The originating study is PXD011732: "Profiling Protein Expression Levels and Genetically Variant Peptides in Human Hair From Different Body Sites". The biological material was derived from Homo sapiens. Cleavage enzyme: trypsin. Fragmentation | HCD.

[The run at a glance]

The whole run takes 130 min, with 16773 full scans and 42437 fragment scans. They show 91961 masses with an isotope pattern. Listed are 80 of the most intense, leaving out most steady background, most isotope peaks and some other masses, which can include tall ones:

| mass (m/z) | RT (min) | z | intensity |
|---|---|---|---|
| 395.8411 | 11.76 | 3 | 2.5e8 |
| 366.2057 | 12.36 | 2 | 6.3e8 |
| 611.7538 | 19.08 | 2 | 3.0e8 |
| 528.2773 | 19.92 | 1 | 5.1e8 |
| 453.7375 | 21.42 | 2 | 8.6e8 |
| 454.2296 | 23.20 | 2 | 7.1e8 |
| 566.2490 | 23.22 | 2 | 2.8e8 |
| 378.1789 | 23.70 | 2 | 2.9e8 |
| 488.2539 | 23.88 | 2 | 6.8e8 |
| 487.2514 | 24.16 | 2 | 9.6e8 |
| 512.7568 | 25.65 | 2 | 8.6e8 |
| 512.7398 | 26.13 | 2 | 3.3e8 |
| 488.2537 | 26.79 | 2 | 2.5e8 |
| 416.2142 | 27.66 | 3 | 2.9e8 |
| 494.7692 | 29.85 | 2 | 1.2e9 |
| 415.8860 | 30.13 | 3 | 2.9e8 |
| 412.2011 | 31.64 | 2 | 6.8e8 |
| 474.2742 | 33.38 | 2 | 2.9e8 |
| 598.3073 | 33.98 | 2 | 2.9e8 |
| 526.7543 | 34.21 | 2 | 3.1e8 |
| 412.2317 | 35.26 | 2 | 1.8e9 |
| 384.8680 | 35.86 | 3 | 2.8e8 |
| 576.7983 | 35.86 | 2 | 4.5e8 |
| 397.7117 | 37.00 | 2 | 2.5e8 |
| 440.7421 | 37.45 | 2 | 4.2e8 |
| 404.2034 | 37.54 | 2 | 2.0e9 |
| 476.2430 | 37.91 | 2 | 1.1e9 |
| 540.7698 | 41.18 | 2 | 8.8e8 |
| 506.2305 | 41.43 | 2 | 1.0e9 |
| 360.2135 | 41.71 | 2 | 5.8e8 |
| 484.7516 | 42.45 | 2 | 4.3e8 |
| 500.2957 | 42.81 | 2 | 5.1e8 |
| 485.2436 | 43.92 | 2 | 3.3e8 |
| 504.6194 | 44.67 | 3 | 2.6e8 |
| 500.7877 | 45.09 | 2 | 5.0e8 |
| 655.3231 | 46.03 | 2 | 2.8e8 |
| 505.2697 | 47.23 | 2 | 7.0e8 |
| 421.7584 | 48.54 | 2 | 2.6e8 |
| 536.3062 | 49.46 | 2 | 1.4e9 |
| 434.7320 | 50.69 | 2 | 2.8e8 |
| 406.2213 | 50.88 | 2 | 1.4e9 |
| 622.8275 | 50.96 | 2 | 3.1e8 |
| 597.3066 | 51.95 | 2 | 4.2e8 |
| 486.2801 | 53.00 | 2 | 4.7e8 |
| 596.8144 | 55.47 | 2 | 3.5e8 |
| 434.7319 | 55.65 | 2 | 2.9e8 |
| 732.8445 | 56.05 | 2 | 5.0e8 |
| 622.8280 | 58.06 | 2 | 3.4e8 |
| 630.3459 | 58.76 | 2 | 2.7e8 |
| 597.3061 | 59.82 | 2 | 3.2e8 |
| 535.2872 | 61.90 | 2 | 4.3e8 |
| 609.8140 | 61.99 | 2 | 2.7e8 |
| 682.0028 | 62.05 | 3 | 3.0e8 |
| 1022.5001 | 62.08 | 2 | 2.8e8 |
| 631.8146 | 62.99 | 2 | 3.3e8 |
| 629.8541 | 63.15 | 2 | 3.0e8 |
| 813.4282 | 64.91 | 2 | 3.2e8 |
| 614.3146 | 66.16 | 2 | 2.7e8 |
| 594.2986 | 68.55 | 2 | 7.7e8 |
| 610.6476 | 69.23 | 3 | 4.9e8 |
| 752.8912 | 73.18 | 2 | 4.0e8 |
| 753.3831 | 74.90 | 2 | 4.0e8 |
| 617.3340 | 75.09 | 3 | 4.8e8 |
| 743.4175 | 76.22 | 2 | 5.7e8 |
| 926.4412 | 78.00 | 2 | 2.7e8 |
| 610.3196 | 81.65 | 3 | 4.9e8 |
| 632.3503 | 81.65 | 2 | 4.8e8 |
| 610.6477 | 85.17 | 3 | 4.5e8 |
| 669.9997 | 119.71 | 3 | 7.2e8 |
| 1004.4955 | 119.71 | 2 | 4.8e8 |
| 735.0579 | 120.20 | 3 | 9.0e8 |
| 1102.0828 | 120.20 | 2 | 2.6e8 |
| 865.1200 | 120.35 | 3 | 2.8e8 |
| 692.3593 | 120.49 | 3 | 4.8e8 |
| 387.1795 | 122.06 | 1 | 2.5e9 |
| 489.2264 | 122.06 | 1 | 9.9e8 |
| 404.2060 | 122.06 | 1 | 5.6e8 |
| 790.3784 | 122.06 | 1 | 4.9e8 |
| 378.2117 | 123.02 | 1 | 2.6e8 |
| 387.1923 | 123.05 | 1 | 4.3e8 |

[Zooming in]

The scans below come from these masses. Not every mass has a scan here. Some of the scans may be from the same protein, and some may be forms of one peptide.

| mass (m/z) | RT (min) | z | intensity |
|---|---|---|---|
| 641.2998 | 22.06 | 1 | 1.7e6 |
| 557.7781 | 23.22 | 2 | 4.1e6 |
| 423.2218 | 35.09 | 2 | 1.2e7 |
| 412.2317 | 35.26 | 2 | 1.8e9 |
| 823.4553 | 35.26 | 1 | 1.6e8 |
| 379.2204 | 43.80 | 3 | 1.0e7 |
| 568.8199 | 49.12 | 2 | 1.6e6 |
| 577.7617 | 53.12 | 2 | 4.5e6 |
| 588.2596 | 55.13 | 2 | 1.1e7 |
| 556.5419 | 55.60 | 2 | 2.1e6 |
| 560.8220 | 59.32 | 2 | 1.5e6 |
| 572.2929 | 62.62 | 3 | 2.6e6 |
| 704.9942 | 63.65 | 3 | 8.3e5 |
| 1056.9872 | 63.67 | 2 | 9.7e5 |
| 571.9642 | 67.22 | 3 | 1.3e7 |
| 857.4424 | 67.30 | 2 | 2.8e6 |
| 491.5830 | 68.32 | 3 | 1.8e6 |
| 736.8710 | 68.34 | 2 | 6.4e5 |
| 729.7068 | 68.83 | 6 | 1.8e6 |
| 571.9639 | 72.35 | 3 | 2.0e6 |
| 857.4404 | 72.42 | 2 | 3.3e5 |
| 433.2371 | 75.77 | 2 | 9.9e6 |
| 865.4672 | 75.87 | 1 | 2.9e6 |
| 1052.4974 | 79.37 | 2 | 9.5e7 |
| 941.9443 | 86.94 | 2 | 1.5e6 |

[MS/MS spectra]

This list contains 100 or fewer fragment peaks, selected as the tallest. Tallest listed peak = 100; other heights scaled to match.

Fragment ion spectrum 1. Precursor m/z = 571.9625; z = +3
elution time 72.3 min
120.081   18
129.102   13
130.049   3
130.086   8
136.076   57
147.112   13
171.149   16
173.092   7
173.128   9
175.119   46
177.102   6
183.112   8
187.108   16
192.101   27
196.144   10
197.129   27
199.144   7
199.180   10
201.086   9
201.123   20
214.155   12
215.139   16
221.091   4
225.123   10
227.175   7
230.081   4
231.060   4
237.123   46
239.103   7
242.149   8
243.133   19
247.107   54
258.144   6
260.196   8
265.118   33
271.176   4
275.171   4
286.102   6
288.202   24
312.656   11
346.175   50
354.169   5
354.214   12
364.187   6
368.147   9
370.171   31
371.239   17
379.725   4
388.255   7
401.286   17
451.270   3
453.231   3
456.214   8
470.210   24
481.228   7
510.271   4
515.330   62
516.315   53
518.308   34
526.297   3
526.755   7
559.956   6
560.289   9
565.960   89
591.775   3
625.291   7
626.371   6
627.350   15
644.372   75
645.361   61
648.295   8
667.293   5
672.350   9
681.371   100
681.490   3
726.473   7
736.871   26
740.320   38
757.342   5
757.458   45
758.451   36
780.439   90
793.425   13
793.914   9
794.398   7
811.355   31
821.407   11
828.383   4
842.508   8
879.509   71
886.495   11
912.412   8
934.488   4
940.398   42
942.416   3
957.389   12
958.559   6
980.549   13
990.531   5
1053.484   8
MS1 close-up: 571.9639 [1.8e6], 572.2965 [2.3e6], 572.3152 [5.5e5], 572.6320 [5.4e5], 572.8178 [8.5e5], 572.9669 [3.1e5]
Fragment ions: 175.119 = y1+; 288.202 = y2+; 401.286 = y3+; 515.330 = y4+; 644.372 = y5+; 757.458 = y6+; 886.495 = y7+; 672.350 = y11++; 736.871 = y12++; 242.149 = b2+; 757.342 = b6+; 828.383 = b7+; 271.176 = y2-NH3+; 626.371 = y5-H2O+; 627.350 = y5-NH3+; 225.123 = b2-NH3+; 354.169 = b3-NH3+; 510.271 = b4-NH3+; 625.291 = b5-NH3+; 312.656 = b5-H2O++; 740.320 = b6-NH3+; 370.171 = b6-H2O++; 811.355 = b7-NH3+; 940.398 = b8-NH3+; 470.210 = b8-H2O++; 1053.484 = b9-NH3+; 526.755 = b9-H2O++; 591.775 = b10-NH3++; 648.295 = b11-H2O++; 214.155 = a2+; 565.960 = precursor-H2O+++
Likeliest peptide: QLERDN(+0.98)AELENLIR, probability 90%

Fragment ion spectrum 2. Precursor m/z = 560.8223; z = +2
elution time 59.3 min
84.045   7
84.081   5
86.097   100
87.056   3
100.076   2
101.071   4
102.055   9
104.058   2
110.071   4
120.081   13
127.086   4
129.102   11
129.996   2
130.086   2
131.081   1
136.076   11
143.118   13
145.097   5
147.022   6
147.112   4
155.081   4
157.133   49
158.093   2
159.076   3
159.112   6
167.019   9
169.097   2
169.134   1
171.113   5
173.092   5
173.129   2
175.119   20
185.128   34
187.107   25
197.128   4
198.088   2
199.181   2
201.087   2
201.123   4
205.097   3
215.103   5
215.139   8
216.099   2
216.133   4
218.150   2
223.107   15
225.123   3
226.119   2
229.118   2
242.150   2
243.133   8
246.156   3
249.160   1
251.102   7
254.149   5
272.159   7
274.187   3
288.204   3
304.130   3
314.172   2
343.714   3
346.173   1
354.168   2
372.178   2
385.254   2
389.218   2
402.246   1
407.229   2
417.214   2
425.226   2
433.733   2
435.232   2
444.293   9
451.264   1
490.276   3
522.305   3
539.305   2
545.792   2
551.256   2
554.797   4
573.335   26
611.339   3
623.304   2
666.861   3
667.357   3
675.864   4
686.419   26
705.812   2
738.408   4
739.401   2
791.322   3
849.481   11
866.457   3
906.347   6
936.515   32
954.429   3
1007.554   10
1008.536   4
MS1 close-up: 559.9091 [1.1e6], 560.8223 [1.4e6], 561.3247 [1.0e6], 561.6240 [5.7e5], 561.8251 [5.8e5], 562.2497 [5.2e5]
Fragment ions: 175.119 = y1+; 274.187 = y2+; 444.293 = y3+; 573.335 = y4+; 686.419 = y5+; 343.714 = y5++; 849.481 = y6+; 936.515 = y7+; 1007.554 = y8+; 185.128 = b2+; 272.159 = b3+; 158.093 = y1-NH3+; 254.149 = b3-H2O+; 417.214 = b4-H2O+; 157.133 = a2+; 131.081 = internal AS-CO; 159.076 = internal AS; 215.139 = internal LE-CO; 223.107 = internal SY-CO; 225.123 = internal LE-H2O; 243.133 = internal LE; 251.102 = internal SY; 84.045 = immonium E-H2O; 86.097 = immonium L/I; 102.055 = immonium E; 136.076 = immonium Y; 143.118 = immonium K(ac)
Likeliest peptide: LASYLEK(+42.01)VR, probability 90%

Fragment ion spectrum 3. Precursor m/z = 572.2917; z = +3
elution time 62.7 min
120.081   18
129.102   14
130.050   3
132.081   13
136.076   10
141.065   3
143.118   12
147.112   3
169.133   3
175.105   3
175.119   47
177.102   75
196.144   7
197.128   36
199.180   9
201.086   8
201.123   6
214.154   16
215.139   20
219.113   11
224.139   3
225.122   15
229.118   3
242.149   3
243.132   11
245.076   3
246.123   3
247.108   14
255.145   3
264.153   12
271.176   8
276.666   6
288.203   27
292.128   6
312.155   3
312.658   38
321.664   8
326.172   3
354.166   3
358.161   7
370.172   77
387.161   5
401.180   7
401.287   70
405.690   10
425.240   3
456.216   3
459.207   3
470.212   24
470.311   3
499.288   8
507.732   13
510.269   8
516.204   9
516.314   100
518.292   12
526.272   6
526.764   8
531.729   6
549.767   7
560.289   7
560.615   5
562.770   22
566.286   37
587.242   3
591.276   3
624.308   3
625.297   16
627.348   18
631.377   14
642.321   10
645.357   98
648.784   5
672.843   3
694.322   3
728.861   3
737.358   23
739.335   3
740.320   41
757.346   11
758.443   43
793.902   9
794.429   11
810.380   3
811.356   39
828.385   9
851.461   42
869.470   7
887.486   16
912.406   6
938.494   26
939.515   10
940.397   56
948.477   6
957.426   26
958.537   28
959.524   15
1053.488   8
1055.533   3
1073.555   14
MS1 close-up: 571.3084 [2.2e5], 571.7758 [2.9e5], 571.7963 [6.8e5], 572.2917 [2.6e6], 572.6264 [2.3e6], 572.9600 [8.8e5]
Relative to scan 1, the neutral mass is about 0.99 Da heavier. The peaks in common include scan 1's b2+, b6+, b7+, y1+, y2+ and y3+. Shifted by that mass, divided by the ion's charge: that scan's y4+ to 516.314, y5+ to 645.357, y6+ to 758.443, y7+ to 887.486, y11++ to 672.843.
Fragment ions: 175.119 = y1+; 288.203 = y2+; 401.287 = y3+; 516.314 = y4+; 645.357 = y5+; 758.443 = y6+; 887.486 = y7+; 1073.555 = y9+; 672.843 = y11++; 737.358 = y12++; 793.902 = y13++; 242.149 = b2+; 264.153 = b4++; 642.321 = b5+; 321.664 = b5++; 757.346 = b6+; 828.385 = b7+; 957.426 = b8+; 271.176 = y2-NH3+; 499.288 = y4-NH3+; 627.348 = y5-H2O+; 869.470 = y7-H2O+; 1055.533 = y9-H2O+; 224.139 = b2-H2O+; 225.122 = b2-NH3+; 354.166 = b3-NH3+; 510.269 = b4-NH3+; 255.145 = b4-H2O++; 624.308 = b5-H2O+; 625.297 = b5-NH3+; 312.658 = b5-H2O++; 739.335 = b6-H2O+; 740.320 = b6-NH3+; 370.172 = b6-H2O++; 810.380 = b7-H2O+; 811.356 = b7-NH3+; 405.690 = b7-H2O++; 940.397 = b8-NH3+; 470.212 = b8-H2O++; 1053.488 = b9-NH3+; 591.276 = b10-H2O++; 648.784 = b11-H2O++; 214.154 = a2+; 566.286 = precursor-H2O+++; 201.086 = internal AE; 201.123 = internal N(+0.98)L-CO; 215.139 = internal LE-CO; 229.118 = internal N(+0.98)L; 243.132 = internal LE; 245.076 = internal EN(+0.98); 358.161 = internal LEN(+0.98); 387.161 = internal RDN(+0.98); 401.180 = internal ERD; 516.204 = internal ERDN(+0.98)
Likeliest peptide: QLERDN(+0.98)AELEN(+0.98)LIR, probability 99%

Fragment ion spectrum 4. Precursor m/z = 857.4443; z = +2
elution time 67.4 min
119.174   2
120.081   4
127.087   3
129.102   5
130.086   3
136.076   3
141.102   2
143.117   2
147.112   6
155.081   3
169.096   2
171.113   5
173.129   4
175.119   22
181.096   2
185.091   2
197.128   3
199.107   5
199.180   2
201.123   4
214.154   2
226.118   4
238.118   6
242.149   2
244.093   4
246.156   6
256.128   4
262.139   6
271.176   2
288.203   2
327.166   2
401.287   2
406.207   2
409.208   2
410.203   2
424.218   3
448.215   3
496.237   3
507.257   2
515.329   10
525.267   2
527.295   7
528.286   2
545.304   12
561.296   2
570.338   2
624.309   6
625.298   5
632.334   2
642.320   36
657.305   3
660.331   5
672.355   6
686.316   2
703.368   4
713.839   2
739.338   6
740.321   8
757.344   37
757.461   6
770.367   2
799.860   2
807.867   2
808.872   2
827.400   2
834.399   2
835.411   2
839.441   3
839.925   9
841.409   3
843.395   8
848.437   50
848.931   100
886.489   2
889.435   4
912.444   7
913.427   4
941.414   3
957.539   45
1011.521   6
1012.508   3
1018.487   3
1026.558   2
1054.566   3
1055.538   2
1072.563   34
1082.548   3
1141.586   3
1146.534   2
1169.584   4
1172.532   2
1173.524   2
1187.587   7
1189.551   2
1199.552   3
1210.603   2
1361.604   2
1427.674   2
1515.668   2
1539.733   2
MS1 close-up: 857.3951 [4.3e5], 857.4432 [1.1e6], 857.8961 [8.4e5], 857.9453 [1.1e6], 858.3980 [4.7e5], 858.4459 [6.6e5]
Same neutral mass as scan 1, in a different charge state, but 5 min earlier. Recurring here: that scan's b6+, y1+, y2+, y3+, y4+, y6+, y7+ and y11++.
Fragment ions: 175.119 = y1+; 288.203 = y2+; 401.287 = y3+; 515.329 = y4+; 757.461 = y6+; 886.489 = y7+; 957.539 = y8+; 1072.563 = y9+; 1187.587 = y10+; 672.355 = y11++; 242.149 = b2+; 527.295 = b4+; 642.320 = b5+; 757.344 = b6+; 1199.552 = b10+; 657.305 = b11++; 713.839 = b12++; 271.176 = y2-NH3+; 1054.566 = y9-H2O+; 1055.538 = y9-NH3+; 1169.584 = y10-H2O+; 624.309 = b5-H2O+; 625.298 = b5-NH3+; 739.338 = b6-H2O+; 740.321 = b6-NH3+; 214.154 = a2+; 848.437 = precursor-H2O++; 848.931 = precursor-NH3++; 244.093 = internal EN
Likeliest peptide: QLERDN(+0.98)AELENLIR, probability 99%

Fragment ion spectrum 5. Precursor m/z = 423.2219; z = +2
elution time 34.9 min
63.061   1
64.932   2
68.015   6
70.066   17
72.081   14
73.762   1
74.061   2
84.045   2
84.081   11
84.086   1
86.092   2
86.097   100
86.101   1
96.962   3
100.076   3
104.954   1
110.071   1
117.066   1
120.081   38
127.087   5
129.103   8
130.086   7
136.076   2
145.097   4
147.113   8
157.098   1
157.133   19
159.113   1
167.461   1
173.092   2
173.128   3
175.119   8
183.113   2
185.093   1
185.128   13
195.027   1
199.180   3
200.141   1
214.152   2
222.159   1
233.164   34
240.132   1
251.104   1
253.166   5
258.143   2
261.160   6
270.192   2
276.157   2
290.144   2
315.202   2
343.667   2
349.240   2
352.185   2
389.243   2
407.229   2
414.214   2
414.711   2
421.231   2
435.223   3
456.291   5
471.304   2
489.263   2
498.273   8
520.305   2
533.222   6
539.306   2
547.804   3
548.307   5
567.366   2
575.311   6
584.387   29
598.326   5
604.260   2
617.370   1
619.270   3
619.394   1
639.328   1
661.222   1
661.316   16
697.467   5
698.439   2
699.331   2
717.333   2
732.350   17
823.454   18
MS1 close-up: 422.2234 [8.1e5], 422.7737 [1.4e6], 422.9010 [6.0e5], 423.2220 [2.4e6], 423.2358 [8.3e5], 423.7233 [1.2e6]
Compared with scan 2, this peptide measures about 275.20 Da lighter. The peaks in common include scan 2's b2+. Moved by the same mass: scan 2's y7+ to 661.316 (y5+ here), y8+ to 732.350 (y6+ here).
Fragment ions: 147.113 = y1+; 661.316 = y5+; 732.350 = y6+; 185.128 = b2+; 435.223 = b4+; 548.307 = b5+; 699.331 = b6+; 129.103 = y1-H2O+; 130.086 = y1-NH3+; 157.133 = a2+; 407.229 = a4+; 414.214 = precursor-H2O++; 414.711 = precursor-NH3++; 84.081 = immonium K-NH3; 86.097 = immonium L/I; 136.076 = immonium Y
Likeliest peptide: LASYLEK plus a sodium ion in place of a proton (+21.982 Da), site not determined, probability 90%

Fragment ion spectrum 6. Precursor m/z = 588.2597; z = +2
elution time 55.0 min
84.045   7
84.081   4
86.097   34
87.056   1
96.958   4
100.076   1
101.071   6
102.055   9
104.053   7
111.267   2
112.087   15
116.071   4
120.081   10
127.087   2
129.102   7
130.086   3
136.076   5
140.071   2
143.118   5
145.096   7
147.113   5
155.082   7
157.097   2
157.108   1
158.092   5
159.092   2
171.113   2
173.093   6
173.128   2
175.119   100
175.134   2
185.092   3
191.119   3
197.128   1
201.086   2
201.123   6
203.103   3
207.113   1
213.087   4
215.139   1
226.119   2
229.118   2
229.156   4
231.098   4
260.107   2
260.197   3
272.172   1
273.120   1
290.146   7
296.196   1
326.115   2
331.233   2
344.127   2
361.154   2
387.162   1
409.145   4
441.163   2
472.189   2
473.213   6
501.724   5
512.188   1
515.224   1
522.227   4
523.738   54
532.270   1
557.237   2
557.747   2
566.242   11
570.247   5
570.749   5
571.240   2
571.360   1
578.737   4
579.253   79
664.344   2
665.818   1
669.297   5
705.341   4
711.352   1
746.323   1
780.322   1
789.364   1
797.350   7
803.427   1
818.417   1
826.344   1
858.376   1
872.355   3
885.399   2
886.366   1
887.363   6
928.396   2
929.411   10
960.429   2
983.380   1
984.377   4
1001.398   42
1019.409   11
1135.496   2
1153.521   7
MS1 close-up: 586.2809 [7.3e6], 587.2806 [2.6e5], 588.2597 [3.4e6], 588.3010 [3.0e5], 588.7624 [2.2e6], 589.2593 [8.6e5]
Fragment ions: nothing assigned
Likeliest peptide: no reliable match

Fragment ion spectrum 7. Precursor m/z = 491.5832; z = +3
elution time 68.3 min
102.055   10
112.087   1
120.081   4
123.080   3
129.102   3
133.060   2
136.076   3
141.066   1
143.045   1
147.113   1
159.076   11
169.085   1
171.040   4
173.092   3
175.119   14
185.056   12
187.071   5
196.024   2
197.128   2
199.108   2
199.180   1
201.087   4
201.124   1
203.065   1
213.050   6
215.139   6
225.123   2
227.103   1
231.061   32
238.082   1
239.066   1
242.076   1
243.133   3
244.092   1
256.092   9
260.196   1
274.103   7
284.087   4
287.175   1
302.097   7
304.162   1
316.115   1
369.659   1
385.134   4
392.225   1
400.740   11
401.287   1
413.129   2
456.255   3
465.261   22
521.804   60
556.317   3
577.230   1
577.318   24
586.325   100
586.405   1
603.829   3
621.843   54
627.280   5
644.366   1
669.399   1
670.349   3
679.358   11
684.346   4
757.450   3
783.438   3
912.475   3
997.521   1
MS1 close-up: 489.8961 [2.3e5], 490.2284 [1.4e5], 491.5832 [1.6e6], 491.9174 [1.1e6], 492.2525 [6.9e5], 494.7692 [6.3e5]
Fragment ions: 175.119 = y1+; 304.162 = y2+; 287.175 = y4++; 400.740 = y6++; 465.261 = y7++; 521.804 = y8++; 586.325 = y9++; 621.843 = y10++; 679.358 = y11++; 231.061 = b2+; 302.097 = b3+; 556.317 = y4-NH3+; 669.399 = y5-NH3+; 392.225 = y6-NH3++; 456.255 = y7-H2O++; 577.318 = y9-H2O++; 670.349 = y11-H2O++; 213.050 = b2-H2O+; 284.087 = b3-H2O+; 413.129 = b4-H2O+; 203.065 = a2+; 274.103 = a3+; 159.076 = internal N(+0.98)A-CO; 173.092 = internal AE-CO; 187.071 = internal N(+0.98)A; 201.087 = internal AE; 215.139 = internal EL-CO; 225.123 = internal EL-H2O; 243.133 = internal EL; 244.092 = internal EN; 316.115 = internal N(+0.98)AE; 102.055 = immonium E; 112.087 = immonium R-NH3
Likeliest peptide: DN(+0.98)AELENLIRER, probability 99%

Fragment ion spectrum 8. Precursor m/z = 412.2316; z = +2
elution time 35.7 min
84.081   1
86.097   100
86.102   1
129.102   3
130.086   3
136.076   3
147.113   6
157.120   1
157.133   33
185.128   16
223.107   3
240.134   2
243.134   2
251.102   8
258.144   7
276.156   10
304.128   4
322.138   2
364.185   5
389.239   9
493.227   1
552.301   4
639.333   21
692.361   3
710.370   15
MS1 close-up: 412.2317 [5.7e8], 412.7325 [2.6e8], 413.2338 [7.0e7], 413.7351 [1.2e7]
Compared with scan 5, the neutral mass is about 21.98 Da lighter. Shared peaks include that scan's b2+ and y1+. Moved by the same mass: scan 5's y5+ to 639.333, y6+ to 710.370.
Fragment ions: 147.113 = y1+; 276.156 = y2+; 389.239 = y3+; 552.301 = y4+; 639.333 = y5+; 710.370 = y6+; 185.128 = b2+; 129.102 = y1-H2O+; 130.086 = y1-NH3+; 258.144 = y2-H2O+; 692.361 = y6-H2O+; 157.133 = a2+; 223.107 = internal SY-CO; 243.134 = internal LE; 251.102 = internal SY; 304.128 = internal ASY-H2O; 322.138 = internal ASY; 364.185 = internal SYL; 493.227 = internal SYLE; 84.081 = immonium K-NH3; 86.097 = immonium L/I; 136.076 = immonium Y
Likeliest peptide: LASYLEK, probability 99%

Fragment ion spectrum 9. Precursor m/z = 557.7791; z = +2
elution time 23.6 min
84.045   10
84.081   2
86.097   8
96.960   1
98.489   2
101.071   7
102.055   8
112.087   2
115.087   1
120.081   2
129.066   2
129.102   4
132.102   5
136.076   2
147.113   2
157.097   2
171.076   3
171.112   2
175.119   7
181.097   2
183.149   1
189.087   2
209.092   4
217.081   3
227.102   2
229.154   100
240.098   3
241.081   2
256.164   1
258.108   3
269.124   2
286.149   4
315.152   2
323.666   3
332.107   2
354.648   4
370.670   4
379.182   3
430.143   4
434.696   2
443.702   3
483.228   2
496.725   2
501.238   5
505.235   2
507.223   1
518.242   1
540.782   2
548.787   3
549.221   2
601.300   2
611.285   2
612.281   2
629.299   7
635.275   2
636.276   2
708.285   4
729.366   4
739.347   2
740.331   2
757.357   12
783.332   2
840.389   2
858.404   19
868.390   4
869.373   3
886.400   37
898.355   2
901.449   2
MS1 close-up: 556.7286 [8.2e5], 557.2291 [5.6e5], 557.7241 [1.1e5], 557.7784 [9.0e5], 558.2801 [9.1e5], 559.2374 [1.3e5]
Fragment ions: 132.102 = y1+; 229.154 = y2+; 286.149 = b2+; 501.238 = b4+; 629.299 = b5+; 315.152 = b5++; 757.357 = b6+; 379.182 = b6++; 886.400 = b7+; 443.702 = b7++; 269.124 = b2-NH3+; 483.228 = b4-H2O+; 611.285 = b5-H2O+; 739.347 = b6-H2O+; 740.331 = b6-NH3+; 370.670 = b6-NH3++; 868.390 = b7-H2O+; 869.373 = b7-NH3+; 434.696 = b7-H2O++; 102.055 = a1+; 601.300 = a5+; 729.366 = a6+; 858.404 = a7+; 209.092 = internal EP-H2O; 227.102 = internal EP; 240.098 = internal QE-H2O; 258.108 = internal QE; 84.045 = immonium E-H2O; 86.097 = immonium L/I; 101.071 = immonium Q; 112.087 = immonium R-NH3
Likeliest peptide: ERSQQQEPL, probability 99%

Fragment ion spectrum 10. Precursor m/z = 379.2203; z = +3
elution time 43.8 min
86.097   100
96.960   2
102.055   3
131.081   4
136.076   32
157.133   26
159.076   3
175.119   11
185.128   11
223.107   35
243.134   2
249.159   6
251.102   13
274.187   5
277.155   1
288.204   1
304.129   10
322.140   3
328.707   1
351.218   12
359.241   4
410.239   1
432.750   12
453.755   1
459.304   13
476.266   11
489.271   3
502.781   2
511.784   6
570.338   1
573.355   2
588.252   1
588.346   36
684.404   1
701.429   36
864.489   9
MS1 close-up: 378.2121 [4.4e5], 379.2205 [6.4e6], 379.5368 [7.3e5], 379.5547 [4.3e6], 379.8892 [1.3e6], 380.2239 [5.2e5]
Relative to scan 2, the neutral mass is about 15.01 Da heavier. Recurring here: scan 2's b2+, y1+ and y2+. Moved by the same mass, divided by the ion's charge: that scan's y3+ to 459.304, y4+ to 588.346, y5+ to 701.429, y5++ to 351.218, y6+ to 864.489.
Fragment ions: 175.119 = y1+; 274.187 = y2+; 459.304 = y3+; 588.346 = y4+; 701.429 = y5+; 351.218 = y5++; 864.489 = y6+; 432.750 = y6++; 476.266 = y7++; 511.784 = y8++; 185.128 = b2+; 570.338 = y4-H2O+; 684.404 = y5-NH3+; 502.781 = y8-H2O++; 157.133 = a2+; 131.081 = internal AS-CO; 159.076 = internal AS; 223.107 = internal SY-CO; 243.134 = internal LE; 249.159 = internal YL-CO; 251.102 = internal SY; 277.155 = internal YL; 304.129 = internal ASY-H2O; 322.140 = internal ASY; 86.097 = immonium L/I; 102.055 = immonium E; 136.076 = immonium Y
Likeliest peptide: LASYLEK(+57.02)VR, probability 75%

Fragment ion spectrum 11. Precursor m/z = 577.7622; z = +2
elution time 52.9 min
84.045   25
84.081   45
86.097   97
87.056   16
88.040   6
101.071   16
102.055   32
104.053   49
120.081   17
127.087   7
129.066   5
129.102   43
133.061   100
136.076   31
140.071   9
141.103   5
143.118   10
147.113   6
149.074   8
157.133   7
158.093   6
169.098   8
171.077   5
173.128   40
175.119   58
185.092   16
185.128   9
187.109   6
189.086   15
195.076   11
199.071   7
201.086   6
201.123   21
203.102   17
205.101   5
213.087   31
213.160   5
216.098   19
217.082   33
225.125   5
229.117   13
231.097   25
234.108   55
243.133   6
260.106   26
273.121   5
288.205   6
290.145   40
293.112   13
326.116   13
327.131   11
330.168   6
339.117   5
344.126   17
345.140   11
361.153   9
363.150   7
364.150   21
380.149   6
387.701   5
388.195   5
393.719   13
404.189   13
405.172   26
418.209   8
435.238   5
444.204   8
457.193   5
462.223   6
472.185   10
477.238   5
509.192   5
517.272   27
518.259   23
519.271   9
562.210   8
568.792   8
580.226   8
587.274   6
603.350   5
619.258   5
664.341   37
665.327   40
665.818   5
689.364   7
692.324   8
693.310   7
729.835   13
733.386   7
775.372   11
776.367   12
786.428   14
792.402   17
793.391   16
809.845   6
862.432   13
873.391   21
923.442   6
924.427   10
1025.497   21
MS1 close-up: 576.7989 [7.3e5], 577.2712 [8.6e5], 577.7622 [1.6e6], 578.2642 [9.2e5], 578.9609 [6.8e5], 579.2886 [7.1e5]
Fragment ions: 175.119 = y1+; 290.145 = y2+; 405.172 = y3+; 518.259 = y4+; 665.327 = y5+; 793.391 = y6+; 924.427 = y7+; 231.097 = b2+; 158.093 = y1-NH3+; 273.121 = y2-NH3+; 775.372 = y6-H2O+; 776.367 = y6-NH3+; 388.195 = y6-H2O++; 213.087 = b2-H2O+; 344.126 = b3-H2O+; 472.185 = b4-H2O+; 619.258 = b5-H2O+; 102.055 = a1+; 203.102 = a2+; 361.153 = internal TMQ; 84.045 = immonium E-H2O; 86.097 = immonium L/I; 88.040 = immonium D; 101.071 = immonium Q; 104.053 = immonium M; 120.081 = immonium F
Likeliest peptide: ETMQFLN(+0.98)DR, probability 98%

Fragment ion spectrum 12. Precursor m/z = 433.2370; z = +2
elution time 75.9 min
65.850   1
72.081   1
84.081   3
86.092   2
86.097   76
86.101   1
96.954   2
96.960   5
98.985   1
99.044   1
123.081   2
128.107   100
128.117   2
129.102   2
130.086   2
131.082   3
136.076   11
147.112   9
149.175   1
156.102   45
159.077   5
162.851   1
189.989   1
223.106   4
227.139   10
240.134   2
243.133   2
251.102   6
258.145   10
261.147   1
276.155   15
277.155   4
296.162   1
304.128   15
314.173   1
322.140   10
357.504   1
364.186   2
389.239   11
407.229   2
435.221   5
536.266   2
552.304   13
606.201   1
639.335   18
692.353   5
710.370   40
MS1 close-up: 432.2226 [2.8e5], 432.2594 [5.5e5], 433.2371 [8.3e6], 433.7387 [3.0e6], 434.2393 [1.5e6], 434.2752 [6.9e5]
Relative to scan 8, this peptide measures about 42.01 Da heavier. The peaks in common include scan 8's y1+, y2+, y3+, y4+, y5+ and y6+. Moved by the same mass: scan 8's b2+ to 227.139.
Fragment ions: 147.112 = y1+; 276.155 = y2+; 389.239 = y3+; 552.304 = y4+; 639.335 = y5+; 710.370 = y6+; 156.102 = b1+; 227.139 = b2+; 314.173 = b3+; 129.102 = y1-H2O+; 130.086 = y1-NH3+; 258.145 = y2-H2O+; 296.162 = b3-H2O+; 128.107 = a1+; 131.082 = internal AS-CO; 159.077 = internal AS; 223.106 = internal SY-CO; 243.133 = internal LE; 251.102 = internal SY; 277.155 = internal YL; 304.128 = internal ASY-H2O; 322.140 = internal ASY; 364.186 = internal SYL; 435.221 = internal ASYL; 84.081 = immonium K-NH3; 86.097 = immonium L/I; 136.076 = immonium Y
Likeliest peptide: (+42.01)-LASYLEK, probability 90%

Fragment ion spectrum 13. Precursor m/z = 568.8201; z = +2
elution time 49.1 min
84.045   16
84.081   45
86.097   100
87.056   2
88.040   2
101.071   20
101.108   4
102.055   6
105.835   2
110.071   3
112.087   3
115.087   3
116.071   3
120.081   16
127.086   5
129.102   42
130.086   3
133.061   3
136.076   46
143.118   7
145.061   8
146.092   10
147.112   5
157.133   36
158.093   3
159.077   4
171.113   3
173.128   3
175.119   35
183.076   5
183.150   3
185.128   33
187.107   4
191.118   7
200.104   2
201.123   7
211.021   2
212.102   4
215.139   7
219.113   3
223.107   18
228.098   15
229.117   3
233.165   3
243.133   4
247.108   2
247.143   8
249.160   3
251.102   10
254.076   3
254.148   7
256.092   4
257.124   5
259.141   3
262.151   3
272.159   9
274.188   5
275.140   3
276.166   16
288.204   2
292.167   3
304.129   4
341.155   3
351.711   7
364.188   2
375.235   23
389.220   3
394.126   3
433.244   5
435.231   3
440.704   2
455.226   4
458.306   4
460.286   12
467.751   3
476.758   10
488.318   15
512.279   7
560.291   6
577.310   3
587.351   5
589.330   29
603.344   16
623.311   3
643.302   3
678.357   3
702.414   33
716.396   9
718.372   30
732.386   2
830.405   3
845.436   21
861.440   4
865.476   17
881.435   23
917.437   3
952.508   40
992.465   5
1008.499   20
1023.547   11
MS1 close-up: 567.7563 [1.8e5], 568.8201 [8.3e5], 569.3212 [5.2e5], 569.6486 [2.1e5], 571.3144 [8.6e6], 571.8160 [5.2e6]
Compared with scan 2, the neutral mass is about 16.00 Da heavier. The peaks in common include scan 2's b2+, b3+, y1+ and y2+. Moved by the same mass, divided by the ion's charge: scan 2's y3+ to 460.286, y4+ to 589.330, y5+ to 702.414, y5++ to 351.711, y6+ to 865.476.
Fragment ions: 175.119 = y1+; 274.188 = y2+; 460.286 = y3+; 589.330 = y4+; 702.414 = y5+; 351.711 = y5++; 865.476 = y6+; 433.244 = y6++; 952.508 = y7+; 476.758 = y7++; 1023.547 = y8+; 512.279 = y8++; 185.128 = b2+; 272.159 = b3+; 158.093 = y1-NH3+; 467.751 = y7-H2O++; 254.148 = b3-H2O+; 845.436 = b7-H2O+; 157.133 = a2+; 159.077 = internal AS; 215.139 = internal LE-CO; 223.107 = internal SY-CO; 243.133 = internal LE; 251.102 = internal SY; 364.188 = internal SYL; 84.045 = immonium E-H2O; 86.097 = immonium L/I; 102.055 = immonium E; 112.087 = immonium R-NH3; 136.076 = immonium Y
Likeliest peptide: LASYLEK(+58.01)VR, probability 75%

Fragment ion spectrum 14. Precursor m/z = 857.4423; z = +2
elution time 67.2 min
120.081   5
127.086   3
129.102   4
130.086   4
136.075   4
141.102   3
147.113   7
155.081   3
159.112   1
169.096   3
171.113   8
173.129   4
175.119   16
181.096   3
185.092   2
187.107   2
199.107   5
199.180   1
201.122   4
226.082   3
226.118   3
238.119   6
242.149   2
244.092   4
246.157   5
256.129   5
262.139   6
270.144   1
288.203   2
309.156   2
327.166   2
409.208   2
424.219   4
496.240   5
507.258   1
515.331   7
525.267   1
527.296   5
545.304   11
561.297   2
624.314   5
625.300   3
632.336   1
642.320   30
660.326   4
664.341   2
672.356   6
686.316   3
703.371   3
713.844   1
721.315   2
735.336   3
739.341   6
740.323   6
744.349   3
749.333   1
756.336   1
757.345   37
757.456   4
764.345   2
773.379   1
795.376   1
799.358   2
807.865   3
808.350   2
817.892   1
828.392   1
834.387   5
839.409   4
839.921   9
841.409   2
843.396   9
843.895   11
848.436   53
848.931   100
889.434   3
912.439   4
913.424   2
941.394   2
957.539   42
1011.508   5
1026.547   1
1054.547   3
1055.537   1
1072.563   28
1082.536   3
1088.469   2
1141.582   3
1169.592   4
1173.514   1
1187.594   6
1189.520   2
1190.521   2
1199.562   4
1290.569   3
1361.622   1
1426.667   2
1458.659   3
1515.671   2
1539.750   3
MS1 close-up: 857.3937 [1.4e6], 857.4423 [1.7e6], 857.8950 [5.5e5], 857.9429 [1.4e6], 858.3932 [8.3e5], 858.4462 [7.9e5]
Same precursor as scan 4 and at about the same time. Shared peaks include scan 4's y1+, y2+, y4+, y6+, y8+, y9+, y10+ and y11++.
Fragment ions: 175.119 = y1+; 288.203 = y2+; 515.331 = y4+; 757.456 = y6+; 957.539 = y8+; 1072.563 = y9+; 1187.594 = y10+; 672.356 = y11++; 242.149 = b2+; 527.296 = b4+; 642.320 = b5+; 757.345 = b6+; 828.392 = b7+; 1199.562 = b10+; 1426.667 = b12+; 713.844 = b12++; 1539.750 = b13+; 1054.547 = y9-H2O+; 1055.537 = y9-NH3+; 1169.592 = y10-H2O+; 624.314 = b5-H2O+; 625.300 = b5-NH3+; 739.341 = b6-H2O+; 740.323 = b6-NH3+; 848.436 = precursor-H2O++; 848.931 = precursor-NH3++; 226.082 = internal EN-H2O; 244.092 = internal EN
Likeliest peptide: QLERDN(+0.98)AELENLIR, probability 99%

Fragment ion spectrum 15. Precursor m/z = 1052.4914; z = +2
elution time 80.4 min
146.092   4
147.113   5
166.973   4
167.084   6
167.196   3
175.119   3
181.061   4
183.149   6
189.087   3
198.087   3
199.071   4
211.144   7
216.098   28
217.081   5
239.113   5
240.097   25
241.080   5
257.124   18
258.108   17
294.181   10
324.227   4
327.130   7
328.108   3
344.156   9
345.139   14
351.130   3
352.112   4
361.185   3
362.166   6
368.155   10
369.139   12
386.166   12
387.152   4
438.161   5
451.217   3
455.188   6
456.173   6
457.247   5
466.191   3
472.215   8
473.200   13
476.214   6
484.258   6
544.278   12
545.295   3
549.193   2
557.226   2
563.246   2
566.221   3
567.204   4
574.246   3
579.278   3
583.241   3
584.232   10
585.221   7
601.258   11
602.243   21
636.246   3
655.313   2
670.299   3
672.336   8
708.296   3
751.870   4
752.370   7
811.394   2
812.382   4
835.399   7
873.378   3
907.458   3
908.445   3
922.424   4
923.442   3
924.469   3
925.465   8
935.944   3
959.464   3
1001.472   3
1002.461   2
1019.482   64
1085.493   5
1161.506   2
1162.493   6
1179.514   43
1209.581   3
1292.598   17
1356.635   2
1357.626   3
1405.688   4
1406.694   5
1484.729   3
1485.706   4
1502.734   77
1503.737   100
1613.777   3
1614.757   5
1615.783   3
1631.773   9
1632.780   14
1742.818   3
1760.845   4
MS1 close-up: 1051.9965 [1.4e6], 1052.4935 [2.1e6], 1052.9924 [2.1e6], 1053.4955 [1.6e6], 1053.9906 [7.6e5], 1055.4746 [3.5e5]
Fragment ions: 147.113 = y1+; 294.181 = y2+; 457.247 = y3+; 544.278 = y4+; 672.336 = y5+; 835.399 = y6+; 922.424 = y7+; 1019.482 = y8+; 1179.514 = y9+; 1292.598 = y10+; 1405.688 = y11+; 1502.734 = y12+; 751.870 = y12++; 1631.773 = y13+; 216.098 = b2+; 345.139 = b3+; 473.200 = b4+; 602.243 = b5+; 812.382 = b7+; 925.465 = b8+; 1085.493 = b9+; 655.313 = y5-NH3+; 1001.472 = y8-H2O+; 1002.461 = y8-NH3+; 1161.506 = y9-H2O+; 1162.493 = y9-NH3+; 1484.729 = y12-H2O+; 1485.706 = y12-NH3+; 1613.777 = y13-H2O+; 1614.757 = y13-NH3+; 1742.818 = y14-NH3+; 935.944 = y15-H2O++; 198.087 = b2-H2O+; 199.071 = b2-NH3+; 327.130 = b3-H2O+; 455.188 = b4-H2O+; 456.173 = b4-NH3+; 584.232 = b5-H2O+; 585.221 = b5-NH3+; 907.458 = b8-H2O+; 908.445 = b8-NH3+; 574.246 = a5+; 183.149 = internal PL-CO; 211.144 = internal PL; 258.108 = internal QQ(+0.98); 324.227 = internal PLL; 369.139 = internal Q(+0.98)QE-H2O; 386.166 = internal QQ(+0.98)Q; 387.152 = internal Q(+0.98)QE; 466.191 = internal SYQS; 476.214 = internal PSYQ; 484.258 = internal PLLC(+57.02); 563.246 = internal PSYQS; 752.370 = y12++ isotope; 1406.694 = y11+ isotope; 1503.737 = y12+ isotope; 1632.780 = y13+ isotope
Likeliest peptide: SQQ(+0.98)QEPLLC(+57.02)PSYQSYFK, probability 60% or SQQQ(+0.98)EPLLC(+57.02)PSYQSYFK, probability 30% or SQ(+0.98)QQEPLLC(+57.02)PSYQSYFK, probability 10%

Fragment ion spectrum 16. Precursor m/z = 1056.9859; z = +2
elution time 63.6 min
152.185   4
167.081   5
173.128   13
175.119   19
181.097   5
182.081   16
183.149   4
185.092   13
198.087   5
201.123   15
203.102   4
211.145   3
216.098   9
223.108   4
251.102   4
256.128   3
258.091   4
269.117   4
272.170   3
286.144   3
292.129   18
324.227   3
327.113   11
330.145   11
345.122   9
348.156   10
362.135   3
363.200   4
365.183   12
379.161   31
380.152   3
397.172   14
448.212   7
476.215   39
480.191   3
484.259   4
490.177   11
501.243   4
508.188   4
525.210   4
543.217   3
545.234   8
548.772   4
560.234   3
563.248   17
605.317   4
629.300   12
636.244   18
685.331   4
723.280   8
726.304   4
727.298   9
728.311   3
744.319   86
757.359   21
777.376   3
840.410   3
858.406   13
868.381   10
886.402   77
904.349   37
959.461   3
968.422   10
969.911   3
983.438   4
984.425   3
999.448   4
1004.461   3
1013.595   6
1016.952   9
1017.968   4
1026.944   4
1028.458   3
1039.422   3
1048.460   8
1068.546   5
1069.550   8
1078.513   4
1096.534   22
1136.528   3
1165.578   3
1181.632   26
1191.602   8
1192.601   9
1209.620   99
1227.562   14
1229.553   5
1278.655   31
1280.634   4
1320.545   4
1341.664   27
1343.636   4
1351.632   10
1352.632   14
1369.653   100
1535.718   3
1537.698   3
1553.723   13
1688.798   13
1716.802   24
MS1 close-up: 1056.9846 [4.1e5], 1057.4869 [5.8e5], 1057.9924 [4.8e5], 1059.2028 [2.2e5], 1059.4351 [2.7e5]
Relative to scan 9, the neutral mass is about 998.41 Da heavier. Recurring here: scan 9's b4+, b5+, b6+ and b7+. Shifted by that mass: scan 9's y2+ to 1227.562 (y10+ here).
Fragment ions: 182.081 = y1+; 269.117 = y2+; 397.172 = y3+; 560.234 = y4+; 744.319 = y6+; 904.349 = y7+; 1227.562 = y10+; 501.243 = b4+; 629.300 = b5+; 757.359 = b6+; 886.402 = b7+; 1096.534 = b9+; 548.772 = b9++; 1209.620 = b10+; 605.317 = b10++; 1369.653 = b11+; 685.331 = b11++; 1553.723 = b13+; 777.376 = b13++; 1716.802 = b14+; 251.102 = y2-H2O+; 379.161 = y3-H2O+; 726.304 = y6-H2O+; 727.298 = y6-NH3+; 868.381 = b7-H2O+; 1191.602 = b10-H2O+; 1192.601 = b10-NH3+; 1351.632 = b11-H2O+; 1352.632 = b11-NH3+; 1535.718 = b13-H2O+; 858.406 = a7+; 1068.546 = a9+; 1181.632 = a10+; 1341.664 = a11+; 1688.798 = a14+; 167.081 = internal PS-H2O; 183.149 = internal PL-CO; 185.092 = internal PS; 198.087 = internal SQ-H2O; 211.145 = internal PL; 216.098 = internal SQ; 258.091 = internal C(+57.02)P; 292.129 = internal YQ; 324.227 = internal PLL; 327.113 = internal C(+57.02)PS-H2O; 330.145 = internal PSY-H2O; 345.122 = internal C(+57.02)PS; 348.156 = internal PSY; 476.215 = internal PSYQ; 484.259 = internal PLLC(+57.02); 508.188 = internal C(+57.02)PSY; 563.248 = internal PSYQS
Likeliest peptide: ERSQQQEPLLC(+57.02)PSYQSY, probability 99%

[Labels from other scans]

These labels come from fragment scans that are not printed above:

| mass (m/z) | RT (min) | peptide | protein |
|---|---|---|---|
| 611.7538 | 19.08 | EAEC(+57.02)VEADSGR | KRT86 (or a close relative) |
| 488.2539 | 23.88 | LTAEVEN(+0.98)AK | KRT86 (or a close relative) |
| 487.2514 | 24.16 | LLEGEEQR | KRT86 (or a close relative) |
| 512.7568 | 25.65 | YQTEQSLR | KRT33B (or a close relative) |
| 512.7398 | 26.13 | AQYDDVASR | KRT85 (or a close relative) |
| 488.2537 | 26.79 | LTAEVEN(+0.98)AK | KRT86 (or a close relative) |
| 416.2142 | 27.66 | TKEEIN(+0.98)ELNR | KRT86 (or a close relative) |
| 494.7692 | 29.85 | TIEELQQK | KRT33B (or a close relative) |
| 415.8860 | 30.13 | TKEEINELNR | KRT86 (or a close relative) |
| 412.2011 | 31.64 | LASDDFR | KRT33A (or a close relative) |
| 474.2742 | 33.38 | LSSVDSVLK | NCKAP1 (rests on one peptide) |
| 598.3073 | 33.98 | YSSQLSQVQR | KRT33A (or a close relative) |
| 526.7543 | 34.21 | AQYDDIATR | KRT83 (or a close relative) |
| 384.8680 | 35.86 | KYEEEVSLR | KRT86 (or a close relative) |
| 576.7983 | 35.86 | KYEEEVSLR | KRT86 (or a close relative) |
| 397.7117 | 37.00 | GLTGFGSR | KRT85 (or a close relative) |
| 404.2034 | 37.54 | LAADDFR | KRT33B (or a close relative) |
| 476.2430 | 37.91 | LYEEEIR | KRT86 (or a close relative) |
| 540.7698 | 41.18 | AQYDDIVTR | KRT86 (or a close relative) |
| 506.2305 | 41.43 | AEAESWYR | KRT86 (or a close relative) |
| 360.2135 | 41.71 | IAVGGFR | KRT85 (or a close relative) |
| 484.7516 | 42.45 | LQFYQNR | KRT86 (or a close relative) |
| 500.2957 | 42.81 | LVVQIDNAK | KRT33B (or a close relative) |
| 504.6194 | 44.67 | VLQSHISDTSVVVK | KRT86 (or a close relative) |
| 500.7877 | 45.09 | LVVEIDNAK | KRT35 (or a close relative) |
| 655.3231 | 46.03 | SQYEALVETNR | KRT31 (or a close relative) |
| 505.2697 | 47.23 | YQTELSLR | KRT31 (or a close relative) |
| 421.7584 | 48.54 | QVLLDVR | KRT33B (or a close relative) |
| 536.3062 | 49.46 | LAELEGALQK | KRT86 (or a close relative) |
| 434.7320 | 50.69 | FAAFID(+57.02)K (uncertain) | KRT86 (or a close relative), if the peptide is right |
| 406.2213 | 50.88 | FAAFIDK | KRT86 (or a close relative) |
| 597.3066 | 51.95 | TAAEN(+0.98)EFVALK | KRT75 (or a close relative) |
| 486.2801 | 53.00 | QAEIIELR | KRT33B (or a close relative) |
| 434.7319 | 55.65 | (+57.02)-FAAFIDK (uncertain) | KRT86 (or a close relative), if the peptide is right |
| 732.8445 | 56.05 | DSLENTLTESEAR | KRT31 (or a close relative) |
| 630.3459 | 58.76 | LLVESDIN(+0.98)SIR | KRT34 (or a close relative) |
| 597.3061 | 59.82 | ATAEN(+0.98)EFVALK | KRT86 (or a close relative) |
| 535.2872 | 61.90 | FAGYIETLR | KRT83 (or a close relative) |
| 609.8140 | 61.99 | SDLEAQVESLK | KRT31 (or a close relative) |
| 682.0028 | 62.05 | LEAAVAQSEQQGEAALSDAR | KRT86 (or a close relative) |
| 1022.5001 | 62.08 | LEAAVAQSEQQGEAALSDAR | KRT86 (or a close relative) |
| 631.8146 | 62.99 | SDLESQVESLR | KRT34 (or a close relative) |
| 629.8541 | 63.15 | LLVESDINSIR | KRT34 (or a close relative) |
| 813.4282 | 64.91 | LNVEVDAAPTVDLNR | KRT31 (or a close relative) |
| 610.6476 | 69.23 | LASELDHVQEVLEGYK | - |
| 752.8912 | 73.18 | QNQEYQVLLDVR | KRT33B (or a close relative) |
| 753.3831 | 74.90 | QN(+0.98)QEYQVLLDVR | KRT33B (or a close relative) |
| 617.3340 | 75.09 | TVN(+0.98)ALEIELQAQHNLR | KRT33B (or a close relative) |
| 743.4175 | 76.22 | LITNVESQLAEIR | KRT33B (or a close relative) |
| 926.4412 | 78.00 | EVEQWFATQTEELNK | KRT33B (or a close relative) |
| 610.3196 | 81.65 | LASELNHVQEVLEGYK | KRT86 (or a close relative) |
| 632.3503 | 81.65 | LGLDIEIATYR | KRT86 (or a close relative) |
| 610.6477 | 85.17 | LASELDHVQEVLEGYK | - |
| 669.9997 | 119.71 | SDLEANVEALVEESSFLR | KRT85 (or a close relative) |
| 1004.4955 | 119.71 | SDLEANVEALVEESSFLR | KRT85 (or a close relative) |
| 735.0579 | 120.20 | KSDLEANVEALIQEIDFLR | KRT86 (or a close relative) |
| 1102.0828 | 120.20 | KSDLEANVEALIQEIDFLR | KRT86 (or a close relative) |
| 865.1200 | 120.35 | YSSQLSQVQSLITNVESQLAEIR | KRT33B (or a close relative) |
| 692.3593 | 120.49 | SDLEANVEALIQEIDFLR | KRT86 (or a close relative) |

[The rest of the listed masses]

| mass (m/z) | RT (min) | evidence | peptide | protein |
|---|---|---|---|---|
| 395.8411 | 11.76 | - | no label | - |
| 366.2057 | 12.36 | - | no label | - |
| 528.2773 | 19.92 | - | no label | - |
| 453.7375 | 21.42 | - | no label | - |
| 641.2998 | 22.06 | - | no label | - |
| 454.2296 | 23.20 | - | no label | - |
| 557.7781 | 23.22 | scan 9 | ERSQQQEPL | KRT33B (or a close relative) |
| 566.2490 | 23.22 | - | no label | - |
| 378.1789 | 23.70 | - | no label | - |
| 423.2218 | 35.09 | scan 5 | LASYLEK plus a sodium ion in place of a proton (+21.982 Da), site not determined | KRT33B (or a close relative) |
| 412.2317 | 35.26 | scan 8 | LASYLEK | KRT33B (or a close relative) |
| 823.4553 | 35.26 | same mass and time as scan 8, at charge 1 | LASYLEK | KRT33B (or a close relative) |
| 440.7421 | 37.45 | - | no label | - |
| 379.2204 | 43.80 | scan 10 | LASYLEK(+57.02)VR (uncertain) | KRT33B (or a close relative), if the peptide is right |
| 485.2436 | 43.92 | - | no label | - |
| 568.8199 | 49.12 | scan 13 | LASYLEK(+58.01)VR (uncertain) | KRT33B (or a close relative), if the peptide is right |
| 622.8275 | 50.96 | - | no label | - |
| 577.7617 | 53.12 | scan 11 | ETMQFLN(+0.98)DR | KRT33B (or a close relative) |
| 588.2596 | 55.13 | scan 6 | no label | - |
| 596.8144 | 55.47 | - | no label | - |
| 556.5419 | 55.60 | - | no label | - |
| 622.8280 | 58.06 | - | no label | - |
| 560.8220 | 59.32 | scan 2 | LASYLEK(+42.01)VR | KRT33B (or a close relative) |
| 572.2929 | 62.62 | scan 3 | QLERDN(+0.98)AELEN(+0.98)LIR | KRT33B (or a close relative) |
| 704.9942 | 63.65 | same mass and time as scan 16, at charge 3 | ERSQQQEPLLC(+57.02)PSYQSY | KRT33B (or a close relative) |
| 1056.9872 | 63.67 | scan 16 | ERSQQQEPLLC(+57.02)PSYQSY | KRT33B (or a close relative) |
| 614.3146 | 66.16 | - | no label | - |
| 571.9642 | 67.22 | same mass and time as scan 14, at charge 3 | QLERDN(+0.98)AELENLIR | KRT33B (or a close relative) |
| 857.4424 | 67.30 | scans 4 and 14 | QLERDN(+0.98)AELENLIR | KRT33B (or a close relative) |
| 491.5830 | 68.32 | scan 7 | DN(+0.98)AELENLIRER | KRT33B (or a close relative) |
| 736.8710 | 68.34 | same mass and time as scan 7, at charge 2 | DN(+0.98)AELENLIRER | KRT33B (or a close relative) |
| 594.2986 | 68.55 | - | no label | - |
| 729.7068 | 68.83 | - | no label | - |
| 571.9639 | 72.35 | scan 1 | QLERDN(+0.98)AELENLIR | KRT33B (or a close relative) |
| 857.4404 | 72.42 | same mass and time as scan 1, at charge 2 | QLERDN(+0.98)AELENLIR | KRT33B (or a close relative) |
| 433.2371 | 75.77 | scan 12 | (+42.01)-LASYLEK | KRT33B (or a close relative) |
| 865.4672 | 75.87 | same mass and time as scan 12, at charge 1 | (+42.01)-LASYLEK | KRT33B (or a close relative) |
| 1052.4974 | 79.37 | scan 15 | SQQ(+0.98)QEPLLC(+57.02)PSYQSYFK (site uncertain) | KRT33B (or a close relative) |
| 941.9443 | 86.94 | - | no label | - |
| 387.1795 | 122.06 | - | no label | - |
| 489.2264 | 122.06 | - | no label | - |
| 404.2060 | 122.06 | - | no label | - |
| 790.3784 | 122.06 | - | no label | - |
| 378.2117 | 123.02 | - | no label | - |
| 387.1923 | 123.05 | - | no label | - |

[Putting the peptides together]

- Scans 1, 2, 3, 4, 5, 7, 8, 9, 11, 12, 14, 15 and 16: 8 peptides of Keratin, type I cuticular Ha3-II (KRT33B, Q14525). These scans cover residues 58-108 of its 404 residues. Each could also come from a close relative. Scans 10 and 13 may belong here too.